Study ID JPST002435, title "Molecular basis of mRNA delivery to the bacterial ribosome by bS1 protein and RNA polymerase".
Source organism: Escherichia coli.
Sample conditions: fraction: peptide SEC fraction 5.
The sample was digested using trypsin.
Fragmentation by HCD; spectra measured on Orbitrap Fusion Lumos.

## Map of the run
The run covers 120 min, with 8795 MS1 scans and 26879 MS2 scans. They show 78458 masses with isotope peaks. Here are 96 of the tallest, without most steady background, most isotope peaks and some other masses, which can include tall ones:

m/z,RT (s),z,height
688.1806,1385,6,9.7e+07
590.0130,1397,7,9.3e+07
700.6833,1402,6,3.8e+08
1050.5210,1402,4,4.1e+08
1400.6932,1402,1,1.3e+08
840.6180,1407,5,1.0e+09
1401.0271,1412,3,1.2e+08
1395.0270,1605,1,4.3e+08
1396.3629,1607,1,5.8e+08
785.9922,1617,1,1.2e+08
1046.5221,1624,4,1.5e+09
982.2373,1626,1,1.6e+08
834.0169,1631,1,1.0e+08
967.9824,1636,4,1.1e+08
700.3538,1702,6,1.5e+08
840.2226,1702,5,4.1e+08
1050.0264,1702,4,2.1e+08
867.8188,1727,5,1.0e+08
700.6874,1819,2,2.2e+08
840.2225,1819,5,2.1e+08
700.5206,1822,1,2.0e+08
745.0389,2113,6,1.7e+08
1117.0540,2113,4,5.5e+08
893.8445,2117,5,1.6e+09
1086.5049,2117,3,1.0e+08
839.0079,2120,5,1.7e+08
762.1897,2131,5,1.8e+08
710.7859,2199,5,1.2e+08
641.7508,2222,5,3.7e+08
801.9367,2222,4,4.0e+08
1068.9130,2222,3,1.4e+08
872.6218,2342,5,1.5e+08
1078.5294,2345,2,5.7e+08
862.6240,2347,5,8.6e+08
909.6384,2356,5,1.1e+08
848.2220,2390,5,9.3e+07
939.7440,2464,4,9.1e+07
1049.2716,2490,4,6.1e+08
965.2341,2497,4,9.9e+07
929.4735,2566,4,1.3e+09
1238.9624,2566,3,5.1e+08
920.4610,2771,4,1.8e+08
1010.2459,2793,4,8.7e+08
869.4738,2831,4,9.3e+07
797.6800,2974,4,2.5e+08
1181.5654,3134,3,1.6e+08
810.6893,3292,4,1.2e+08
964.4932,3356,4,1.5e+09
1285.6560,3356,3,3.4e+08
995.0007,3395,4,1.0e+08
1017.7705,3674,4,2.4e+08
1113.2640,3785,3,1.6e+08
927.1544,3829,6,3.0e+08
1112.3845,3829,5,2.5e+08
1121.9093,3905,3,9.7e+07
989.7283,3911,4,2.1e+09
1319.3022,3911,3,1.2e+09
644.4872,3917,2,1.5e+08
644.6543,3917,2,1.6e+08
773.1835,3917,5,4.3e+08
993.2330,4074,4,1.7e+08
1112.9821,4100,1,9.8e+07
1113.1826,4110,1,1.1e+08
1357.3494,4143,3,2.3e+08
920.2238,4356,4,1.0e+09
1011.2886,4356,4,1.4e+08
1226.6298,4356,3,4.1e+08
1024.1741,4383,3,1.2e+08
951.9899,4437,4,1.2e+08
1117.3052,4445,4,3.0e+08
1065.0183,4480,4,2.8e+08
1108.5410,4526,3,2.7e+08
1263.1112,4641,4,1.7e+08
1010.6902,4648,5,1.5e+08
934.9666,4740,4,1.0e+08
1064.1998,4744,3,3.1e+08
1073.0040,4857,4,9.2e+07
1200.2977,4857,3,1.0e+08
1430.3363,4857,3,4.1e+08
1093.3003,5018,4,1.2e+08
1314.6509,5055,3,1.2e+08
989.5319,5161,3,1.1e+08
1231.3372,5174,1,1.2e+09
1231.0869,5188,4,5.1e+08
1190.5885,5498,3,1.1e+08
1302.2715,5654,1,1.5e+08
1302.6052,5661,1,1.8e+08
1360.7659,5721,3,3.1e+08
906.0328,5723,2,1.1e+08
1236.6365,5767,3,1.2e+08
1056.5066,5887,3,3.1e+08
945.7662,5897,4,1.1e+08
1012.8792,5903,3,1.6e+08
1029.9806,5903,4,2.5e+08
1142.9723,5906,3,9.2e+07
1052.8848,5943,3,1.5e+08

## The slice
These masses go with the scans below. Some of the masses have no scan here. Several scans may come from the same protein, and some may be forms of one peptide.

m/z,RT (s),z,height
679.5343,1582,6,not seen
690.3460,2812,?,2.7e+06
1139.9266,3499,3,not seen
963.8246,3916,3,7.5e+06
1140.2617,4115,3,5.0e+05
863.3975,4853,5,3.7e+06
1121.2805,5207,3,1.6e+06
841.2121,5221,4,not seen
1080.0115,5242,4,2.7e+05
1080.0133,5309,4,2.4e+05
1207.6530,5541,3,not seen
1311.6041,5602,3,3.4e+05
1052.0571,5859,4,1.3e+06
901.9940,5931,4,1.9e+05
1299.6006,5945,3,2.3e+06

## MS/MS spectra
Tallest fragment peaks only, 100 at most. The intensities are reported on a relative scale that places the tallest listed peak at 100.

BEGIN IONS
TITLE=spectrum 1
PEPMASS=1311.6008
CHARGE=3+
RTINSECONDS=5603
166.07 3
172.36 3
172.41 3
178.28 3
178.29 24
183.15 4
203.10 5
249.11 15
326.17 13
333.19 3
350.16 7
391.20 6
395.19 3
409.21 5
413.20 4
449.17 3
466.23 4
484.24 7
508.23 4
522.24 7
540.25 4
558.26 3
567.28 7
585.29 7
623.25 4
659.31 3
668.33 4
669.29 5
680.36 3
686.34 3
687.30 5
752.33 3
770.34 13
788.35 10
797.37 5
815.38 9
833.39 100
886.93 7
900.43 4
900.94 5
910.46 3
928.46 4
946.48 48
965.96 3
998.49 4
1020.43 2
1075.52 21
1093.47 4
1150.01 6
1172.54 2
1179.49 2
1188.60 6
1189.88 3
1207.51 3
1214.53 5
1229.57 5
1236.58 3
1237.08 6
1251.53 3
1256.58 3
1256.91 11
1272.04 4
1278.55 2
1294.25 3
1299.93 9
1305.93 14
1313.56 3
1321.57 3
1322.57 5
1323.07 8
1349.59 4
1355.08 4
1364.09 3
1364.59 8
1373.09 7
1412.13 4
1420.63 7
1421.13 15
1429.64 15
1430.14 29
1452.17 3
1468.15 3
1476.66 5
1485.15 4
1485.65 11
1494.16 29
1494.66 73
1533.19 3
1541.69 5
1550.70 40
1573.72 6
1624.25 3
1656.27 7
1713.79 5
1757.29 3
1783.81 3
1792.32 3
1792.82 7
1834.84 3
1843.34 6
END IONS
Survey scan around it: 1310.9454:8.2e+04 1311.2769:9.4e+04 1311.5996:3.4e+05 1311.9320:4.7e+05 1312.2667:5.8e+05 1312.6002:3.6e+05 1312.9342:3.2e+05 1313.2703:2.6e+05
Rank 1: EPISMETPIGDDEDSHLGDFIEDTTLELPLDSATTE
Confidence in the match: probable, 90%
What each peak is: 249.11 y2 | 350.16 y3 | 508.23 y5 | 623.25 y6 | 833.39 y8 | 946.48 y9 | 1075.52 y10 | 1188.60 y11 | 1468.15 y27^2 | 558.26 b5 | 687.30 b6 | 788.35 b7 | 998.49 b9 | 1093.47 b20^2 | 1150.01 b21^2 | 1214.53 b22^2 | 1272.04 b23^2 | 1322.57 b24^2 | 1373.09 b25^2 | 1429.64 b26^2 | 1494.16 b27^2 | 1550.70 b28^2 | 1792.32 b33^2 | 815.38 y8-H2O | 928.46 y9-H2O | 409.21 b4-H2O | 540.25 b5-H2O | 669.29 b6-H2O | 770.34 b7-H2O | 1313.56 b24-H2O^2 | 1364.09 b25-H2O^2 | 1420.63 b26-H2O^2 | 1485.15 b27-H2O^2 | 1541.69 b28-H2O^2 | 659.31 a6 | 1305.93 p-NH3^3 | 203.10 int. TT | 326.17 int. PLD | 413.20 int. PLDS | 449.17 int. SMET | 484.24 int. PLDSA | 585.29 int. PLDSAT | 1323.07 b24^2 iso1 | 1364.59 b25-H2O^2 iso1 | 1421.13 b26-H2O^2 iso1 | 1430.14 b26^2 iso1 | 1485.65 b27-H2O^2 iso1 | 1494.66 b27^2 iso1 | 1792.82 b33^2 iso1

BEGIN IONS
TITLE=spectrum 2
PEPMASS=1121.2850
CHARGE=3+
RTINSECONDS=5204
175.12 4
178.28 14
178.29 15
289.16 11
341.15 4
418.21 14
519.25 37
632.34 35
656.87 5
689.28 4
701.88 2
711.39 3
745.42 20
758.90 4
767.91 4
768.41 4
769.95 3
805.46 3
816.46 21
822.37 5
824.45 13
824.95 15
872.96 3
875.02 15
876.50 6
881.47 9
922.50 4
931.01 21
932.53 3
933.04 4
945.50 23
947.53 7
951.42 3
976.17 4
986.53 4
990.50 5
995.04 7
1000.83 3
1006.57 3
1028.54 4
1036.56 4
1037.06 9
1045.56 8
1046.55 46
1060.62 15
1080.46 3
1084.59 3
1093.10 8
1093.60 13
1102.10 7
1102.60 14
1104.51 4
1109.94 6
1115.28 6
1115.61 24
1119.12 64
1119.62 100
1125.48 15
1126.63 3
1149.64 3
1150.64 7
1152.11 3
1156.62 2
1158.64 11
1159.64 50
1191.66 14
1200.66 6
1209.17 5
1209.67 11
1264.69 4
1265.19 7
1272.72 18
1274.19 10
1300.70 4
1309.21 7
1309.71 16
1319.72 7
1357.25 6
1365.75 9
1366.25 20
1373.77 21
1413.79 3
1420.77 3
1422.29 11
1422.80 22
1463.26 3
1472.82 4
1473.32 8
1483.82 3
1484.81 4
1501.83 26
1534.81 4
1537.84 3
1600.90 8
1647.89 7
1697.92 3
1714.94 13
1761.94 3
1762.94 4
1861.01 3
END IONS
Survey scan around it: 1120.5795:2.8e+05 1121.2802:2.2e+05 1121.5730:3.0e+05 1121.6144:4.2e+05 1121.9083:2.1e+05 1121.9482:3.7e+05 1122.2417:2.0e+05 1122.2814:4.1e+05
Rank 1: VGTLPSHLAALMQTNINVQTLLTEAILTENR
Confidence in the match: confident, 99%
What each peak is: 175.12 y1 | 289.16 y2 | 418.21 y3 | 519.25 y4 | 632.34 y5 | 745.42 y6 | 816.46 y7 | 945.50 y8 | 1046.55 y9 | 1159.64 y10 | 1272.72 y11 | 1373.77 y12 | 1501.83 y13 | 1600.90 y14 | 1714.94 y15 | 805.46 b8 | 876.50 b9 | 947.53 b10 | 1060.62 b11 | 1191.66 b12 | 1319.72 b13 | 1420.77 b14 | 1534.81 b15 | 767.91 b15^2 | 1647.89 b16 | 824.45 b16^2 | 1761.94 b17 | 881.47 b17^2 | 1861.01 b18 | 931.01 b18^2 | 995.04 b19^2 | 1045.56 b20^2 | 1102.10 b21^2 | 1158.64 b22^2 | 1209.17 b23^2 | 1309.21 b25^2 | 1365.75 b26^2 | 1422.29 b27^2 | 1472.82 b28^2 | 1028.54 y9-H2O | 1483.82 y13-H2O | 1484.81 y13-NH3 | 1697.92 y15-NH3 | 701.88 b14-H2O^2 | 758.90 b15-H2O^2 | 872.96 b17-NH3^2 | 922.50 b18-NH3^2 | 986.53 b19-NH3^2 | 1036.56 b20-H2O^2 | 1037.06 b20-NH3^2 | 1093.10 b21-H2O^2 | 1093.60 b21-NH3^2 | 1149.64 b22-H2O^2 | 1200.66 b23-NH3^2 | 1264.69 b24-H2O^2 | 1265.19 b24-NH3^2 | 1300.70 b25-NH3^2 | 1357.25 b26-NH3^2 | 1413.79 b27-NH3^2 | 1115.28 p-H2O^3 | 1115.61 p-NH3^3 | 768.41 b15^2 iso1 | 824.95 b16^2 iso1 | 1102.60 b21^2 iso1 | 1209.67 b23^2 iso1 | 1309.71 b25^2 iso1 | 1366.25 b26^2 iso1 | 1422.80 b27^2 iso1 | 1473.32 b28^2 iso1 | 1762.94 b17 iso1

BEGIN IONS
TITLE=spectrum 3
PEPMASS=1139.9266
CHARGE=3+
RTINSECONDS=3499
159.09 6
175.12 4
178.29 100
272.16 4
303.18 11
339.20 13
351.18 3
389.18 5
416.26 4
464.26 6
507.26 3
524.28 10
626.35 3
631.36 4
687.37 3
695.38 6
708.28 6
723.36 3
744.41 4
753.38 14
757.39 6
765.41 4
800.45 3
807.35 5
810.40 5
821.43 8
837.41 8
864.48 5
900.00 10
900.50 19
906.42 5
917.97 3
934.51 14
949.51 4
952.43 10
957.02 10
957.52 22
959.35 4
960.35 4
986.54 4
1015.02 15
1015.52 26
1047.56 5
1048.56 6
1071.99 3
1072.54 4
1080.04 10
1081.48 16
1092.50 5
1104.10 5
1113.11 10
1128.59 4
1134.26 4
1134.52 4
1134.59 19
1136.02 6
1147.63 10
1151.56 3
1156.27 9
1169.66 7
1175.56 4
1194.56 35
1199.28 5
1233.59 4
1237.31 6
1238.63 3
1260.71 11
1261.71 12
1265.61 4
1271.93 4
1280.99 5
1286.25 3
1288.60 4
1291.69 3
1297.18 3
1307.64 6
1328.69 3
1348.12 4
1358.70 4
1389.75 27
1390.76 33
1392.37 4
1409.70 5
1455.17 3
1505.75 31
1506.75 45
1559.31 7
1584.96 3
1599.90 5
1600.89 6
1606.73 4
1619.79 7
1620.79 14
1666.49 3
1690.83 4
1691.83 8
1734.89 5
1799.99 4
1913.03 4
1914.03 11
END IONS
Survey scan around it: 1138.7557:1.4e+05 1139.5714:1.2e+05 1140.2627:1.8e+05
Rank 1: NVHLSGGVGIGGVLEPLQANPTIIEDNC[+57.0215]FIGAR
Confidence in the match: confident, 99%
What each peak is: 175.12 y1 | 303.18 y3 | 416.26 y4 | 723.36 y6 | 837.41 y7 | 952.43 y8 | 1081.48 y9 | 1194.56 y10 | 1307.64 y11 | 1505.75 y13 | 753.38 y13^2 | 1619.79 y14 | 810.40 y14^2 | 1690.83 y15 | 1015.02 y18^2 | 351.18 b3 | 464.26 b4 | 821.43 b9 | 934.51 b10 | 1048.56 b12 | 1147.63 b13 | 1260.71 b14 | 1389.75 b15 | 695.38 b15^2 | 1599.90 b17 | 800.45 b17^2 | 864.48 b18^2 | 900.00 b19^2 | 1913.03 b20 | 957.02 b20^2 | 1047.56 b22-NH3^2 | 1104.10 b23-NH3^2 | 1134.26 p-NH3^3 | 339.20 int. PLQ | 524.28 int. PLQAN | 900.50 b19^2 iso1 | 957.52 b20^2 iso1 | 1015.52 y18^2 iso1 | 1261.71 b14 iso1 | 1390.76 b15 iso1 | 1506.75 y13 iso1 | 1600.89 b17 iso1 | 1691.83 y15 iso1

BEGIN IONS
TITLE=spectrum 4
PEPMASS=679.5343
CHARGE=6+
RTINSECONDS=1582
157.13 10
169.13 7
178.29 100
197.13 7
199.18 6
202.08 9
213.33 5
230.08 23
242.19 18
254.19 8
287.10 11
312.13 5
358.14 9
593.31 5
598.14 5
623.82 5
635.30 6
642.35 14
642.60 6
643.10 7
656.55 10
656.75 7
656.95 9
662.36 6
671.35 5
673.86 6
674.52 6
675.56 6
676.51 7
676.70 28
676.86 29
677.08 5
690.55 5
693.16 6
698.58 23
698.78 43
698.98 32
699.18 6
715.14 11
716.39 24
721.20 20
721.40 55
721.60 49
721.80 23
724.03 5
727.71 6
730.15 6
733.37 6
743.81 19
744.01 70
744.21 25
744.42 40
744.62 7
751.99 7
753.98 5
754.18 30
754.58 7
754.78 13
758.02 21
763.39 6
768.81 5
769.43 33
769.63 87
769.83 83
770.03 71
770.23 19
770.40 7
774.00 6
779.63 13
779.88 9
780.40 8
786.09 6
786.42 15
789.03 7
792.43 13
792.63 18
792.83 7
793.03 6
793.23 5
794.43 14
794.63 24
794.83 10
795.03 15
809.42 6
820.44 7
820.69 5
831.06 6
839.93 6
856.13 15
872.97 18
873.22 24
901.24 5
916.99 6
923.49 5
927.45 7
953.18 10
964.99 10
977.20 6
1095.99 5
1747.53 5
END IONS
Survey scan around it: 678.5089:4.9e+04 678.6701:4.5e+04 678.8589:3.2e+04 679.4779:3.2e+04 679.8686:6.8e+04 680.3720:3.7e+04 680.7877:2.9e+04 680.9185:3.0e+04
Rank 1: NDGAILPLHNGIPGHPILVSKPC[+57.0215]LMQAIQRPNVTNMR
Confidence in the match: possible, 60%
Could also be: something else - possible, 40%
What each peak is: 964.99 y16^2 | 786.09 y20^3 | 856.13 y22^3 | 953.18 y25^3 | 230.08 b2 | 287.10 b3 | 358.14 b4 | 202.08 a2 | 676.70 p-NH3^6 | 676.86 p-NH3^6 iso1 | 786.42 y20^3 iso1

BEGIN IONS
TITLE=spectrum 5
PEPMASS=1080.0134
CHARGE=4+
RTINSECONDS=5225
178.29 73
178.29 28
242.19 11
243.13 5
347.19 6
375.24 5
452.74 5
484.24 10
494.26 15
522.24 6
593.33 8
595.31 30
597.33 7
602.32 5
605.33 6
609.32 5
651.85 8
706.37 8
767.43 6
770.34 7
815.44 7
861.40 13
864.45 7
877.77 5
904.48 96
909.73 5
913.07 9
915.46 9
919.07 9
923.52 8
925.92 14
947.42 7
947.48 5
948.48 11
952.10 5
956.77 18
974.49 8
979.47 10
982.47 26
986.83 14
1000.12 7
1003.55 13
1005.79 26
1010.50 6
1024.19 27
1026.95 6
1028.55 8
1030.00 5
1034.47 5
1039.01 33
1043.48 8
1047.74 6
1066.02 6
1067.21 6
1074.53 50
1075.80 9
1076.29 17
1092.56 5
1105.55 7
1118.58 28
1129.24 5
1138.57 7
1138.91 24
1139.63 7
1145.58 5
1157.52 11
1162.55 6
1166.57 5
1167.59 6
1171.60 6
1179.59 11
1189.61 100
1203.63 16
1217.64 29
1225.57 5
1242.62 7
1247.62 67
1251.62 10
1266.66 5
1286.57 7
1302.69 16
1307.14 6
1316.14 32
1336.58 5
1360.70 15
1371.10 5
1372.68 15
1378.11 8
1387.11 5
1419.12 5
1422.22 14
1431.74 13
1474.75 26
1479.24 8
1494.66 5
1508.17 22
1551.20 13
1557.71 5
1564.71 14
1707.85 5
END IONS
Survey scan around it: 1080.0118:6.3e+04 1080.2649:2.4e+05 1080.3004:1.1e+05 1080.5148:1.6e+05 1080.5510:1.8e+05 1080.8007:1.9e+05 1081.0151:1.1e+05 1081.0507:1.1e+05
Rank 1: no reliable match

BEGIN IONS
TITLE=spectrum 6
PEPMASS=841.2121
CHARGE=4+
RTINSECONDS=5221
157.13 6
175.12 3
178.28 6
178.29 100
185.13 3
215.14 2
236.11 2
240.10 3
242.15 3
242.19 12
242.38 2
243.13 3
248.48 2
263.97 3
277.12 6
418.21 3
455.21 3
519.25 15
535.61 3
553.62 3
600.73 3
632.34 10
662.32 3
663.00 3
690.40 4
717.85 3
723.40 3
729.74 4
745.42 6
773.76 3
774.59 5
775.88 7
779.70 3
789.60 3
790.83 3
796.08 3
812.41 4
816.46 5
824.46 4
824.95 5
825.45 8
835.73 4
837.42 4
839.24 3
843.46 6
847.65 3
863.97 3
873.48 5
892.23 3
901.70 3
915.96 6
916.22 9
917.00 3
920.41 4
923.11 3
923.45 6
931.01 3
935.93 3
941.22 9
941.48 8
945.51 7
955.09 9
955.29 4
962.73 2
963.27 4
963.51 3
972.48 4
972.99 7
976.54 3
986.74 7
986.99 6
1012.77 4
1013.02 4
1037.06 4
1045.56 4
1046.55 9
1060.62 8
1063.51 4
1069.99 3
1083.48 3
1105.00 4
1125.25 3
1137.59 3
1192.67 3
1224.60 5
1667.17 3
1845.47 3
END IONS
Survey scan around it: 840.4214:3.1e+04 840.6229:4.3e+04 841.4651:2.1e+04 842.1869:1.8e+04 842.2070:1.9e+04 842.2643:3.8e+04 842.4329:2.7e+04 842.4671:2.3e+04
Same neutral mass as scan 2, at another charge and at about the same time. Recurring here: that scan's y1, y3, y4, y5, y6, y7, y8 and y9.
Rank 1: VGTLPSHLAALMQTNINVQTLLTEAILTENR
Confidence in the match: probable, 90%
What each peak is: 175.12 y1 | 418.21 y3 | 519.25 y4 | 632.34 y5 | 745.42 y6 | 816.46 y7 | 945.51 y8 | 1046.55 y9 | 1060.62 b11 | 824.46 b16^2 | 931.01 b18^2 | 1045.56 b20^2 | 1037.06 b20-NH3^2 | 824.95 b16^2 iso1 | 825.45 b16^2 iso2

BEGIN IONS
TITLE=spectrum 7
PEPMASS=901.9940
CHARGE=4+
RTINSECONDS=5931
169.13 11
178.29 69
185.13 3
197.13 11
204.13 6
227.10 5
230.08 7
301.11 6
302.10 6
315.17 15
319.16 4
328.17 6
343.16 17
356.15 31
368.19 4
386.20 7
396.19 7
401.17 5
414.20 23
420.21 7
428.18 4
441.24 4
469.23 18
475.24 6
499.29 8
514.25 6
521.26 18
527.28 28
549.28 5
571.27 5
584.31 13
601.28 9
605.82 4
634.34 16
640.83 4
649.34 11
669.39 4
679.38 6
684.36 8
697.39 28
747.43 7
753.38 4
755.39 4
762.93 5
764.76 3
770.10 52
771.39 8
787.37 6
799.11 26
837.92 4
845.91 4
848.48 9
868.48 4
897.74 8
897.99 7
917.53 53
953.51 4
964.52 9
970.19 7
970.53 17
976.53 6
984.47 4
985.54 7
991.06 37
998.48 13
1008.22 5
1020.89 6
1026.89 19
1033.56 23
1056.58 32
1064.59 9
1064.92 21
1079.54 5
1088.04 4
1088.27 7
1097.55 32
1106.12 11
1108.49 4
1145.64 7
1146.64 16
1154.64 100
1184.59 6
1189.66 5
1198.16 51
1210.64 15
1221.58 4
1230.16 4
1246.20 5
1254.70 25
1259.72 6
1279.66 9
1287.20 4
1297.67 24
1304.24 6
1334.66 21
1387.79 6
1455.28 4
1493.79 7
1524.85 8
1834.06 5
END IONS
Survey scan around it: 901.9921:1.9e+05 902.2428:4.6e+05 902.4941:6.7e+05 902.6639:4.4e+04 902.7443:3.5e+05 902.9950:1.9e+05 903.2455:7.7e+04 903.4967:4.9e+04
Rank 1: GGDIALGIGDEVLSPVMFPVLHQLLGQTLITTDGK
Confidence in the match: confident, 99%
What each peak is: 204.13 y2 | 319.16 y3 | 420.21 y4 | 521.26 y5 | 634.34 y6 | 747.43 y7 | 848.48 y8 | 976.53 y9 | 1033.56 y10 | 1146.64 y11 | 1259.72 y12 | 1387.79 y13 | 1524.85 y14 | 762.93 y14^2 | 1834.06 y17 | 917.53 y17^2 | 991.06 y18^2 | 1056.58 y19^2 | 1106.12 y20^2 | 1154.64 y21^2 | 770.10 y21^3 | 1198.16 y22^2 | 799.11 y22^3 | 1254.70 y23^2 | 1304.24 y24^2 | 970.19 y27^3 | 1026.89 y29^3 | 1064.59 y30^3 | 1088.27 y31^3 | 230.08 b3 | 343.16 b4 | 414.20 b5 | 527.28 b6 | 584.31 b7 | 697.39 b8 | 998.48 b11 | 1097.55 b12 | 1210.64 b13 | 1297.67 b14 | 1493.79 b16 | 1230.16 b24^2 | 1145.64 y21-H2O^2 | 1189.66 y22-NH3^2 | 1246.20 y23-NH3^2 | 396.19 b5-H2O | 679.38 b8-H2O | 1079.54 b12-H2O | 1279.66 b14-H2O | 315.17 a4 | 386.20 a5 | 499.29 a6 | 669.39 a8 | 897.74 p-NH3^4 | 169.13 int. PV-CO | 185.13 int. IA | 197.13 int. PV | 302.10 int. GDE | 328.17 int. PVM | 401.17 int. GDEV | 475.24 int. PVMF | 897.99 p-NH3^4 iso1 | 970.53 y27^3 iso1 | 1064.92 y30^3 iso1

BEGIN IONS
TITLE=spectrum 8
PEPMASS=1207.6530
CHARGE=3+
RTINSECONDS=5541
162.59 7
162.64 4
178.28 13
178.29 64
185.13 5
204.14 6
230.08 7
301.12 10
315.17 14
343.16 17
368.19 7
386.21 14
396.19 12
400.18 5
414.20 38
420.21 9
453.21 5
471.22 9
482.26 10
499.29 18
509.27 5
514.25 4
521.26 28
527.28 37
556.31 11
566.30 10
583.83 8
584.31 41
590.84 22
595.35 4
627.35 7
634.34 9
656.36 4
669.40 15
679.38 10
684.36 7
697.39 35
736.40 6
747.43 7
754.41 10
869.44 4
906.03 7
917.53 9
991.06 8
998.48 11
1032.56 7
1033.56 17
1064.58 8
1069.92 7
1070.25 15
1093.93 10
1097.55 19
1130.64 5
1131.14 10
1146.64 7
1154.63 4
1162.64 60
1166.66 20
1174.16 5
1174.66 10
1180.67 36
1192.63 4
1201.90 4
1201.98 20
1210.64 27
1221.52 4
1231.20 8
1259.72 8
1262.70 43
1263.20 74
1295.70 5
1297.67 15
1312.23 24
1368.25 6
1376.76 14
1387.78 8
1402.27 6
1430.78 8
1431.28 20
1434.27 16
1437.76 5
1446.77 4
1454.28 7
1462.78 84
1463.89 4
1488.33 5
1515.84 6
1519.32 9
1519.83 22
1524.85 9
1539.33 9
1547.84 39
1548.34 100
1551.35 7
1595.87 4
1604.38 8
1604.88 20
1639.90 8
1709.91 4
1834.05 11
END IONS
Compared with scan 7, the neutral mass is about 15.99 Da heavier. Shared peaks include scan 7's y10, y11, y12, y13, y14, y17, y17^2 and y18^2. Moved by the same mass, divided by the ion's charge: that scan's y19^2 to 1064.58, y21^2 to 1162.64, y23^2 to 1262.70, y24^2 to 1312.23.
Rank 1: GGDIALGIGDEVLSPVM[+15.9949]FPVLHQLLGQTLITTDGK
Confidence in the match: confident, 99%
What each peak is: 204.14 y2 | 420.21 y4 | 521.26 y5 | 634.34 y6 | 747.43 y7 | 1033.56 y10 | 1146.64 y11 | 1259.72 y12 | 1387.78 y13 | 1524.85 y14 | 1834.05 y17 | 917.53 y17^2 | 991.06 y18^2 | 1064.58 y19^2 | 1162.64 y21^2 | 1262.70 y23^2 | 1312.23 y24^2 | 1376.76 y25^2 | 1434.27 y26^2 | 1462.78 y27^2 | 1519.32 y28^2 | 1547.84 y29^2 | 1604.38 y30^2 | 1639.90 y31^2 | 230.08 b3 | 343.16 b4 | 414.20 b5 | 527.28 b6 | 584.31 b7 | 697.39 b8 | 754.41 b9 | 869.44 b10 | 998.48 b11 | 1097.55 b12 | 1210.64 b13 | 1297.67 b14 | 1437.76 b28^2 | 1130.64 y21-CH4SO^2 | 1368.25 y25-NH3^2 | 1402.27 y26-CH4SO^2 | 1430.78 y27-CH4SO^2 | 1454.28 y27-NH3^2 | 1515.84 y29-CH4SO^2 | 1539.33 y29-NH3^2 | 1595.87 y30-NH3^2 | 396.19 b5-H2O | 509.27 b6-H2O | 566.30 b7-H2O | 679.38 b8-H2O | 736.40 b9-H2O | 1192.63 b13-H2O | 315.17 a4 | 386.21 a5 | 499.29 a6 | 556.31 a7 | 669.40 a8 | 1201.98 p-NH3^3 | 185.13 int. IA | 1131.14 y21-CH4SO^2 iso1 | 1263.20 y23^2 iso1 | 1431.28 y27-CH4SO^2 iso1 | 1519.83 y28^2 iso1 | 1548.34 y29^2 iso1 | 1604.88 y30^2 iso1

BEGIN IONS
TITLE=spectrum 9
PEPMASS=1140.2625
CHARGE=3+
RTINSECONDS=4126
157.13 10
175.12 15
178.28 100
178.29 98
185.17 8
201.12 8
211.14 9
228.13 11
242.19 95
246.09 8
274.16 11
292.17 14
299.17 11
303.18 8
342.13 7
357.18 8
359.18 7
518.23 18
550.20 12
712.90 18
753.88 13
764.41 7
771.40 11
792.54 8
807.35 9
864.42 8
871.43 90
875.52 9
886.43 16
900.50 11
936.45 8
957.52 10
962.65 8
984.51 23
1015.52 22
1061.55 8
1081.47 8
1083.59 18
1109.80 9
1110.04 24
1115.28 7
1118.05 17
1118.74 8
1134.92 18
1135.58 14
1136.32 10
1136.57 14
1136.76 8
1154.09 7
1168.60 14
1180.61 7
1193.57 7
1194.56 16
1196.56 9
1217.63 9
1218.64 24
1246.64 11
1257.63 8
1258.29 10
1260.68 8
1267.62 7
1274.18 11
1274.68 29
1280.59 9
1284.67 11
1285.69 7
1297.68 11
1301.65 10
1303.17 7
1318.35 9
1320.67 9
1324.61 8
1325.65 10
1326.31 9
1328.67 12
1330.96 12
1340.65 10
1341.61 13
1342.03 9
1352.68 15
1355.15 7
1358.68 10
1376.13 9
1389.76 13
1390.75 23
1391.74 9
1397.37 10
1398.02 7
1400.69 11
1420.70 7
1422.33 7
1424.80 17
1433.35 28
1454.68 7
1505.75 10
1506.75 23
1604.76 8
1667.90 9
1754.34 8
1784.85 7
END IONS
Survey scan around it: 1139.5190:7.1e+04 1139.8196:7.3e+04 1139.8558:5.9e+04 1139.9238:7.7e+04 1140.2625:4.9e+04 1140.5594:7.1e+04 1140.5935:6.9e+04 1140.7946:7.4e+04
Rank 1: NVHLSGGVGIGGVLEPLQ[+0.9840]ANPTIIEDNC[+57.0215]FIGAR
Confidence in the match: possible, 50%
Could also be: NVHLSGGVGIGGVLEPLQAN[+0.9840]PTIIEDNC[+57.0215]FIGAR - unlikely, 20%; NVHLSGGVGIGGVLEPLQANPTIIEDNC[+57.0215]FIGAR selected as M+1 - unlikely, 15%; something else - unlikely, 15%
What each peak is under the best match: 175.12 y1 | 303.18 y3 | 1081.47 y9 | 1194.56 y10 | 1505.75 y13 | 1015.52 y18^2 | 1136.57 y20^2 | 764.41 b8 | 1389.76 b15 | 900.50 b19^2 | 957.52 b20^2

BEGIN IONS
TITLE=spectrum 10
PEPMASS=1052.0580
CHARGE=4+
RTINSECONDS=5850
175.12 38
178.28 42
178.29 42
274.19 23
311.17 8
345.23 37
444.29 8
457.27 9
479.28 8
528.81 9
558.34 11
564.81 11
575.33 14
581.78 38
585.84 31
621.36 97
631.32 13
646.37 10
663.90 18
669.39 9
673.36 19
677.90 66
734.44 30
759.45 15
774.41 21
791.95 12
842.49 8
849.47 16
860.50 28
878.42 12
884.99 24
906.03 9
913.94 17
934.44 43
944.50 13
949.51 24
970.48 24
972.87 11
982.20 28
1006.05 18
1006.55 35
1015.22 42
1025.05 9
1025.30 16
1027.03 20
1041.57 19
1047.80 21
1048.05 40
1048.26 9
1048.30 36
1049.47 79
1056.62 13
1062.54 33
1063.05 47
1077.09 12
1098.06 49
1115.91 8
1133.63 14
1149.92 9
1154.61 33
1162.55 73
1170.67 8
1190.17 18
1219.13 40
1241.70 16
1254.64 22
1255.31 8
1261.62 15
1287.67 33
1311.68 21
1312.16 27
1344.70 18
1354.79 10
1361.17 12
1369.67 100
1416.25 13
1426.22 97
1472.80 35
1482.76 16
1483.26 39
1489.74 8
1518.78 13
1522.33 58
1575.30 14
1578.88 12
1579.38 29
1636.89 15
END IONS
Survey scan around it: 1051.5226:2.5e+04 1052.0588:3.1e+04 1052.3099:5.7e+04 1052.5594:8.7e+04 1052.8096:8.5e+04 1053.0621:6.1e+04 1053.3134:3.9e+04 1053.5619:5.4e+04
Rank 1: INPHIAITPVNALLDDAELAALIAEHDLVLDC[+57.0215]TDNVAVR
Confidence in the match: confident, 99%
What each peak is: 175.12 y1 | 274.19 y2 | 345.23 y3 | 444.29 y4 | 558.34 y5 | 673.36 y6 | 774.41 y7 | 934.44 y8 | 1049.47 y9 | 1162.55 y10 | 581.78 y10^2 | 1261.62 y11 | 631.32 y11^2 | 1489.74 y13 | 878.42 y15^2 | 913.94 y16^2 | 970.48 y17^2 | 1027.03 y18^2 | 1062.54 y19^2 | 1098.06 y20^2 | 1154.61 y21^2 | 1219.13 y22^2 | 1254.64 y23^2 | 1312.16 y24^2 | 1369.67 y25^2 | 1426.22 y26^2 | 1482.76 y27^2 | 1575.30 y29^2 | 1115.91 y31^3 | 575.33 b5 | 646.37 b6 | 759.45 b7 | 860.50 b8 | 479.28 b9^2 | 1056.62 b10 | 528.81 b10^2 | 1170.67 b11 | 585.84 b11^2 | 1241.70 b12 | 621.36 b12^2 | 1354.79 b13 | 677.90 b13^2 | 734.44 b14^2 | 791.95 b15^2 | 849.47 b16^2 | 884.99 b17^2 | 949.51 b18^2 | 1006.05 b19^2 | 1041.57 b20^2 | 1077.09 b21^2 | 1133.63 b22^2 | 1190.17 b23^2 | 1416.25 b27^2 | 944.50 b27^3 | 1472.80 b28^2 | 982.20 b28^3 | 1522.33 b29^2 | 1015.22 b29^3 | 1578.88 b30^2 | 1287.67 b36^3 | 1361.17 y25-NH3^2 | 842.49 b8-H2O | 669.39 b13-NH3^2 | 1047.80 p-NH3^4 | 311.17 int. PVN | 1006.55 b19^2 iso1 | 1048.05 p-NH3^4 iso1 | 1048.30 p-NH3^4 iso2 | 1063.05 y19^2 iso1 | 1483.26 y27^2 iso1 | 1579.38 b30^2 iso1

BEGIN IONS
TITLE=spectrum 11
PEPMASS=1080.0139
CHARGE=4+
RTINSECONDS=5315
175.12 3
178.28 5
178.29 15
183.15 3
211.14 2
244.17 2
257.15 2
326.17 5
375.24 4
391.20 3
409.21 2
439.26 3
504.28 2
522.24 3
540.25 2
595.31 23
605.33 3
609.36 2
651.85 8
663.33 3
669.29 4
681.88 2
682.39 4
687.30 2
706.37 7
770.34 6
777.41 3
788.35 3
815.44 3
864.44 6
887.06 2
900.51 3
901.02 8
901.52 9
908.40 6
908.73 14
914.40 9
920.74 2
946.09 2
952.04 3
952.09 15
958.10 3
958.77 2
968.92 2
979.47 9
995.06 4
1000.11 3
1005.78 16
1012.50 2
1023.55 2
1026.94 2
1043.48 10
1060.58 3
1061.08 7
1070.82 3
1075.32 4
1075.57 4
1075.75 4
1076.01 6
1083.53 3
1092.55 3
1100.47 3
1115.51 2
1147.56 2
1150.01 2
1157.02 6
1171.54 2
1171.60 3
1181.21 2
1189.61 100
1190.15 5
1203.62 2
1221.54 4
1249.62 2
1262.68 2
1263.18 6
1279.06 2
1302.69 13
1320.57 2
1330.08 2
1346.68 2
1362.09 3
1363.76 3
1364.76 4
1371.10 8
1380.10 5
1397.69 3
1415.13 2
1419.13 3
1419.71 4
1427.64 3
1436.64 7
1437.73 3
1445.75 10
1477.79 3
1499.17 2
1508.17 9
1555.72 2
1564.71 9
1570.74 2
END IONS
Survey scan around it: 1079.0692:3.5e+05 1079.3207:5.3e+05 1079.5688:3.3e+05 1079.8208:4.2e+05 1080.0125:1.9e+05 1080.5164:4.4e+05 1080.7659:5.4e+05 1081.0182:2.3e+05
Rank 1: no reliable match

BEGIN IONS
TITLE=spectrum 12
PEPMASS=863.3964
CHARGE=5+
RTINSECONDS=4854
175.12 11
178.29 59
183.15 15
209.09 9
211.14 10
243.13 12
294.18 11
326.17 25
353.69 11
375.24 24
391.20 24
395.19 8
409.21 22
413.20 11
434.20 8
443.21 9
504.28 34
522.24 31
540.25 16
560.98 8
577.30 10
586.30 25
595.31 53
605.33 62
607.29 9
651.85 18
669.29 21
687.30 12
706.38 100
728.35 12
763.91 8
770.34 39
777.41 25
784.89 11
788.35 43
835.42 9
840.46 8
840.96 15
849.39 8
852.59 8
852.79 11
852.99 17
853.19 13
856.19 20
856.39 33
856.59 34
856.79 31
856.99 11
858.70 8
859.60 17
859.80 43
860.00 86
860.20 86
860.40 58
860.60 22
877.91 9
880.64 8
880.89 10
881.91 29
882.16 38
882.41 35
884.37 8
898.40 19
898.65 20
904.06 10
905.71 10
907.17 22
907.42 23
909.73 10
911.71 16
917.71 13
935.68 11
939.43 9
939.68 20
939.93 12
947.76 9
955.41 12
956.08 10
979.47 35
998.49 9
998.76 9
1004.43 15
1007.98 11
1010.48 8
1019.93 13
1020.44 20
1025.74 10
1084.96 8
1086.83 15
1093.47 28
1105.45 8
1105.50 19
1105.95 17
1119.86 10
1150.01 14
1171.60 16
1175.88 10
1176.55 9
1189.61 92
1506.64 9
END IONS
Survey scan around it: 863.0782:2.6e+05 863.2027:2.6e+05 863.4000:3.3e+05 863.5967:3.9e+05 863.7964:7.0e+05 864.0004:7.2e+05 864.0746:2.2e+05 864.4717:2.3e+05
Relative to scan 1, the neutral mass is about 380.17 Da heavier. Shared peaks include that scan's b6, b7, b9, b20^2 and b21^2.
Rank 1: EPISMETPIGDDEDSHLGDFIEDTTLELPLDSATTESLR and an aluminium ion in place of three protons (+23.958 Da), position not fixed by the fragments
Confidence in the match: probable, 90%
What each peak is: 175.12 y1 | 375.24 y3 | 504.28 y4 | 605.33 y5 | 706.38 y6 | 353.69 y6^2 | 777.41 y7 | 979.47 y9 | 1189.61 y11 | 595.31 y11^2 | 651.85 y12^2 | 728.35 y13^2 | 784.89 y14^2 | 835.42 y15^2 | 1007.98 y18^2 | 1086.83 y29^3 | 1175.88 y32^3 | 687.30 b6 | 788.35 b7 | 998.49 b9 | 1019.93 b19^2 | 1093.47 b20^2 | 1150.01 b21^2 | 1171.60 y11-H2O | 586.30 y11-H2O^2 | 209.09 b2-H2O | 409.21 b4-H2O | 540.25 b5-H2O | 669.29 b6-H2O | 770.34 b7-H2O | 859.80 p-H2O^5 | 860.00 p-NH3^5 | 183.15 int. PI-CO | 211.14 int. PI | 243.13 int. IE | 326.17 int. PLD | 413.20 int. PLDS | 860.20 p-NH3^5 iso1 | 860.40 p-NH3^5 iso2 | 860.60 p-NH3^5 iso3 | 1020.44 b19^2 iso1

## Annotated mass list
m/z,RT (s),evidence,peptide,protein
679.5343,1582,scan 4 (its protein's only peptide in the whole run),NDGAILPLHNGIPGHPILVSKPC[+57.0215]LMQAIQRPNVTNMR (uncertain),"mocA, if the peptide is right (rests on one peptide)"
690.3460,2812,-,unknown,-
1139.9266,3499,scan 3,NVHLSGGVGIGGVLEPLQANPTIIEDNC[+57.0215]FIGAR,dapD
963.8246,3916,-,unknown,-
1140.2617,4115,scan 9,NVHLSGGVGIGGVLEPLQ[+0.9840]ANPTIIEDNC[+57.0215]FIGAR (modification uncertain),dapD
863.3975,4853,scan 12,EPISMETPIGDDEDSHLGDFIEDTTLELPLDSATTESLR with an aluminium ion in place of three protons (+23.958 Da) (unlocalised),rpoD
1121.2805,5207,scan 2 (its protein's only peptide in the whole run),VGTLPSHLAALMQTNINVQTLLTEAILTENR,melA (rests on one peptide)
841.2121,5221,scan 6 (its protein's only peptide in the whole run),VGTLPSHLAALMQTNINVQTLLTEAILTENR,melA (rests on one peptide)
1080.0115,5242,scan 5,unknown,-
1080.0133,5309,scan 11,unknown,-
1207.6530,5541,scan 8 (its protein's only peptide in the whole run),GGDIALGIGDEVLSPVM[+15.9949]FPVLHQLLGQTLITTDGK,pepT (rests on one peptide)
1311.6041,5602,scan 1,EPISMETPIGDDEDSHLGDFIEDTTLELPLDSATTE,rpoD
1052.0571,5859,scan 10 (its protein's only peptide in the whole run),INPHIAITPVNALLDDAELAALIAEHDLVLDC[+57.0215]TDNVAVR,moeB (rests on one peptide)
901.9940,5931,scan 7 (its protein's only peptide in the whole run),GGDIALGIGDEVLSPVMFPVLHQLLGQTLITTDGK,pepT (rests on one peptide)
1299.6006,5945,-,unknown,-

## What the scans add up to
- Scans 1 and 12: 2 peptides of RNA polymerase sigma factor RpoD (rpoD, P00579). These scans cover residues 503-541 of its 613 residues.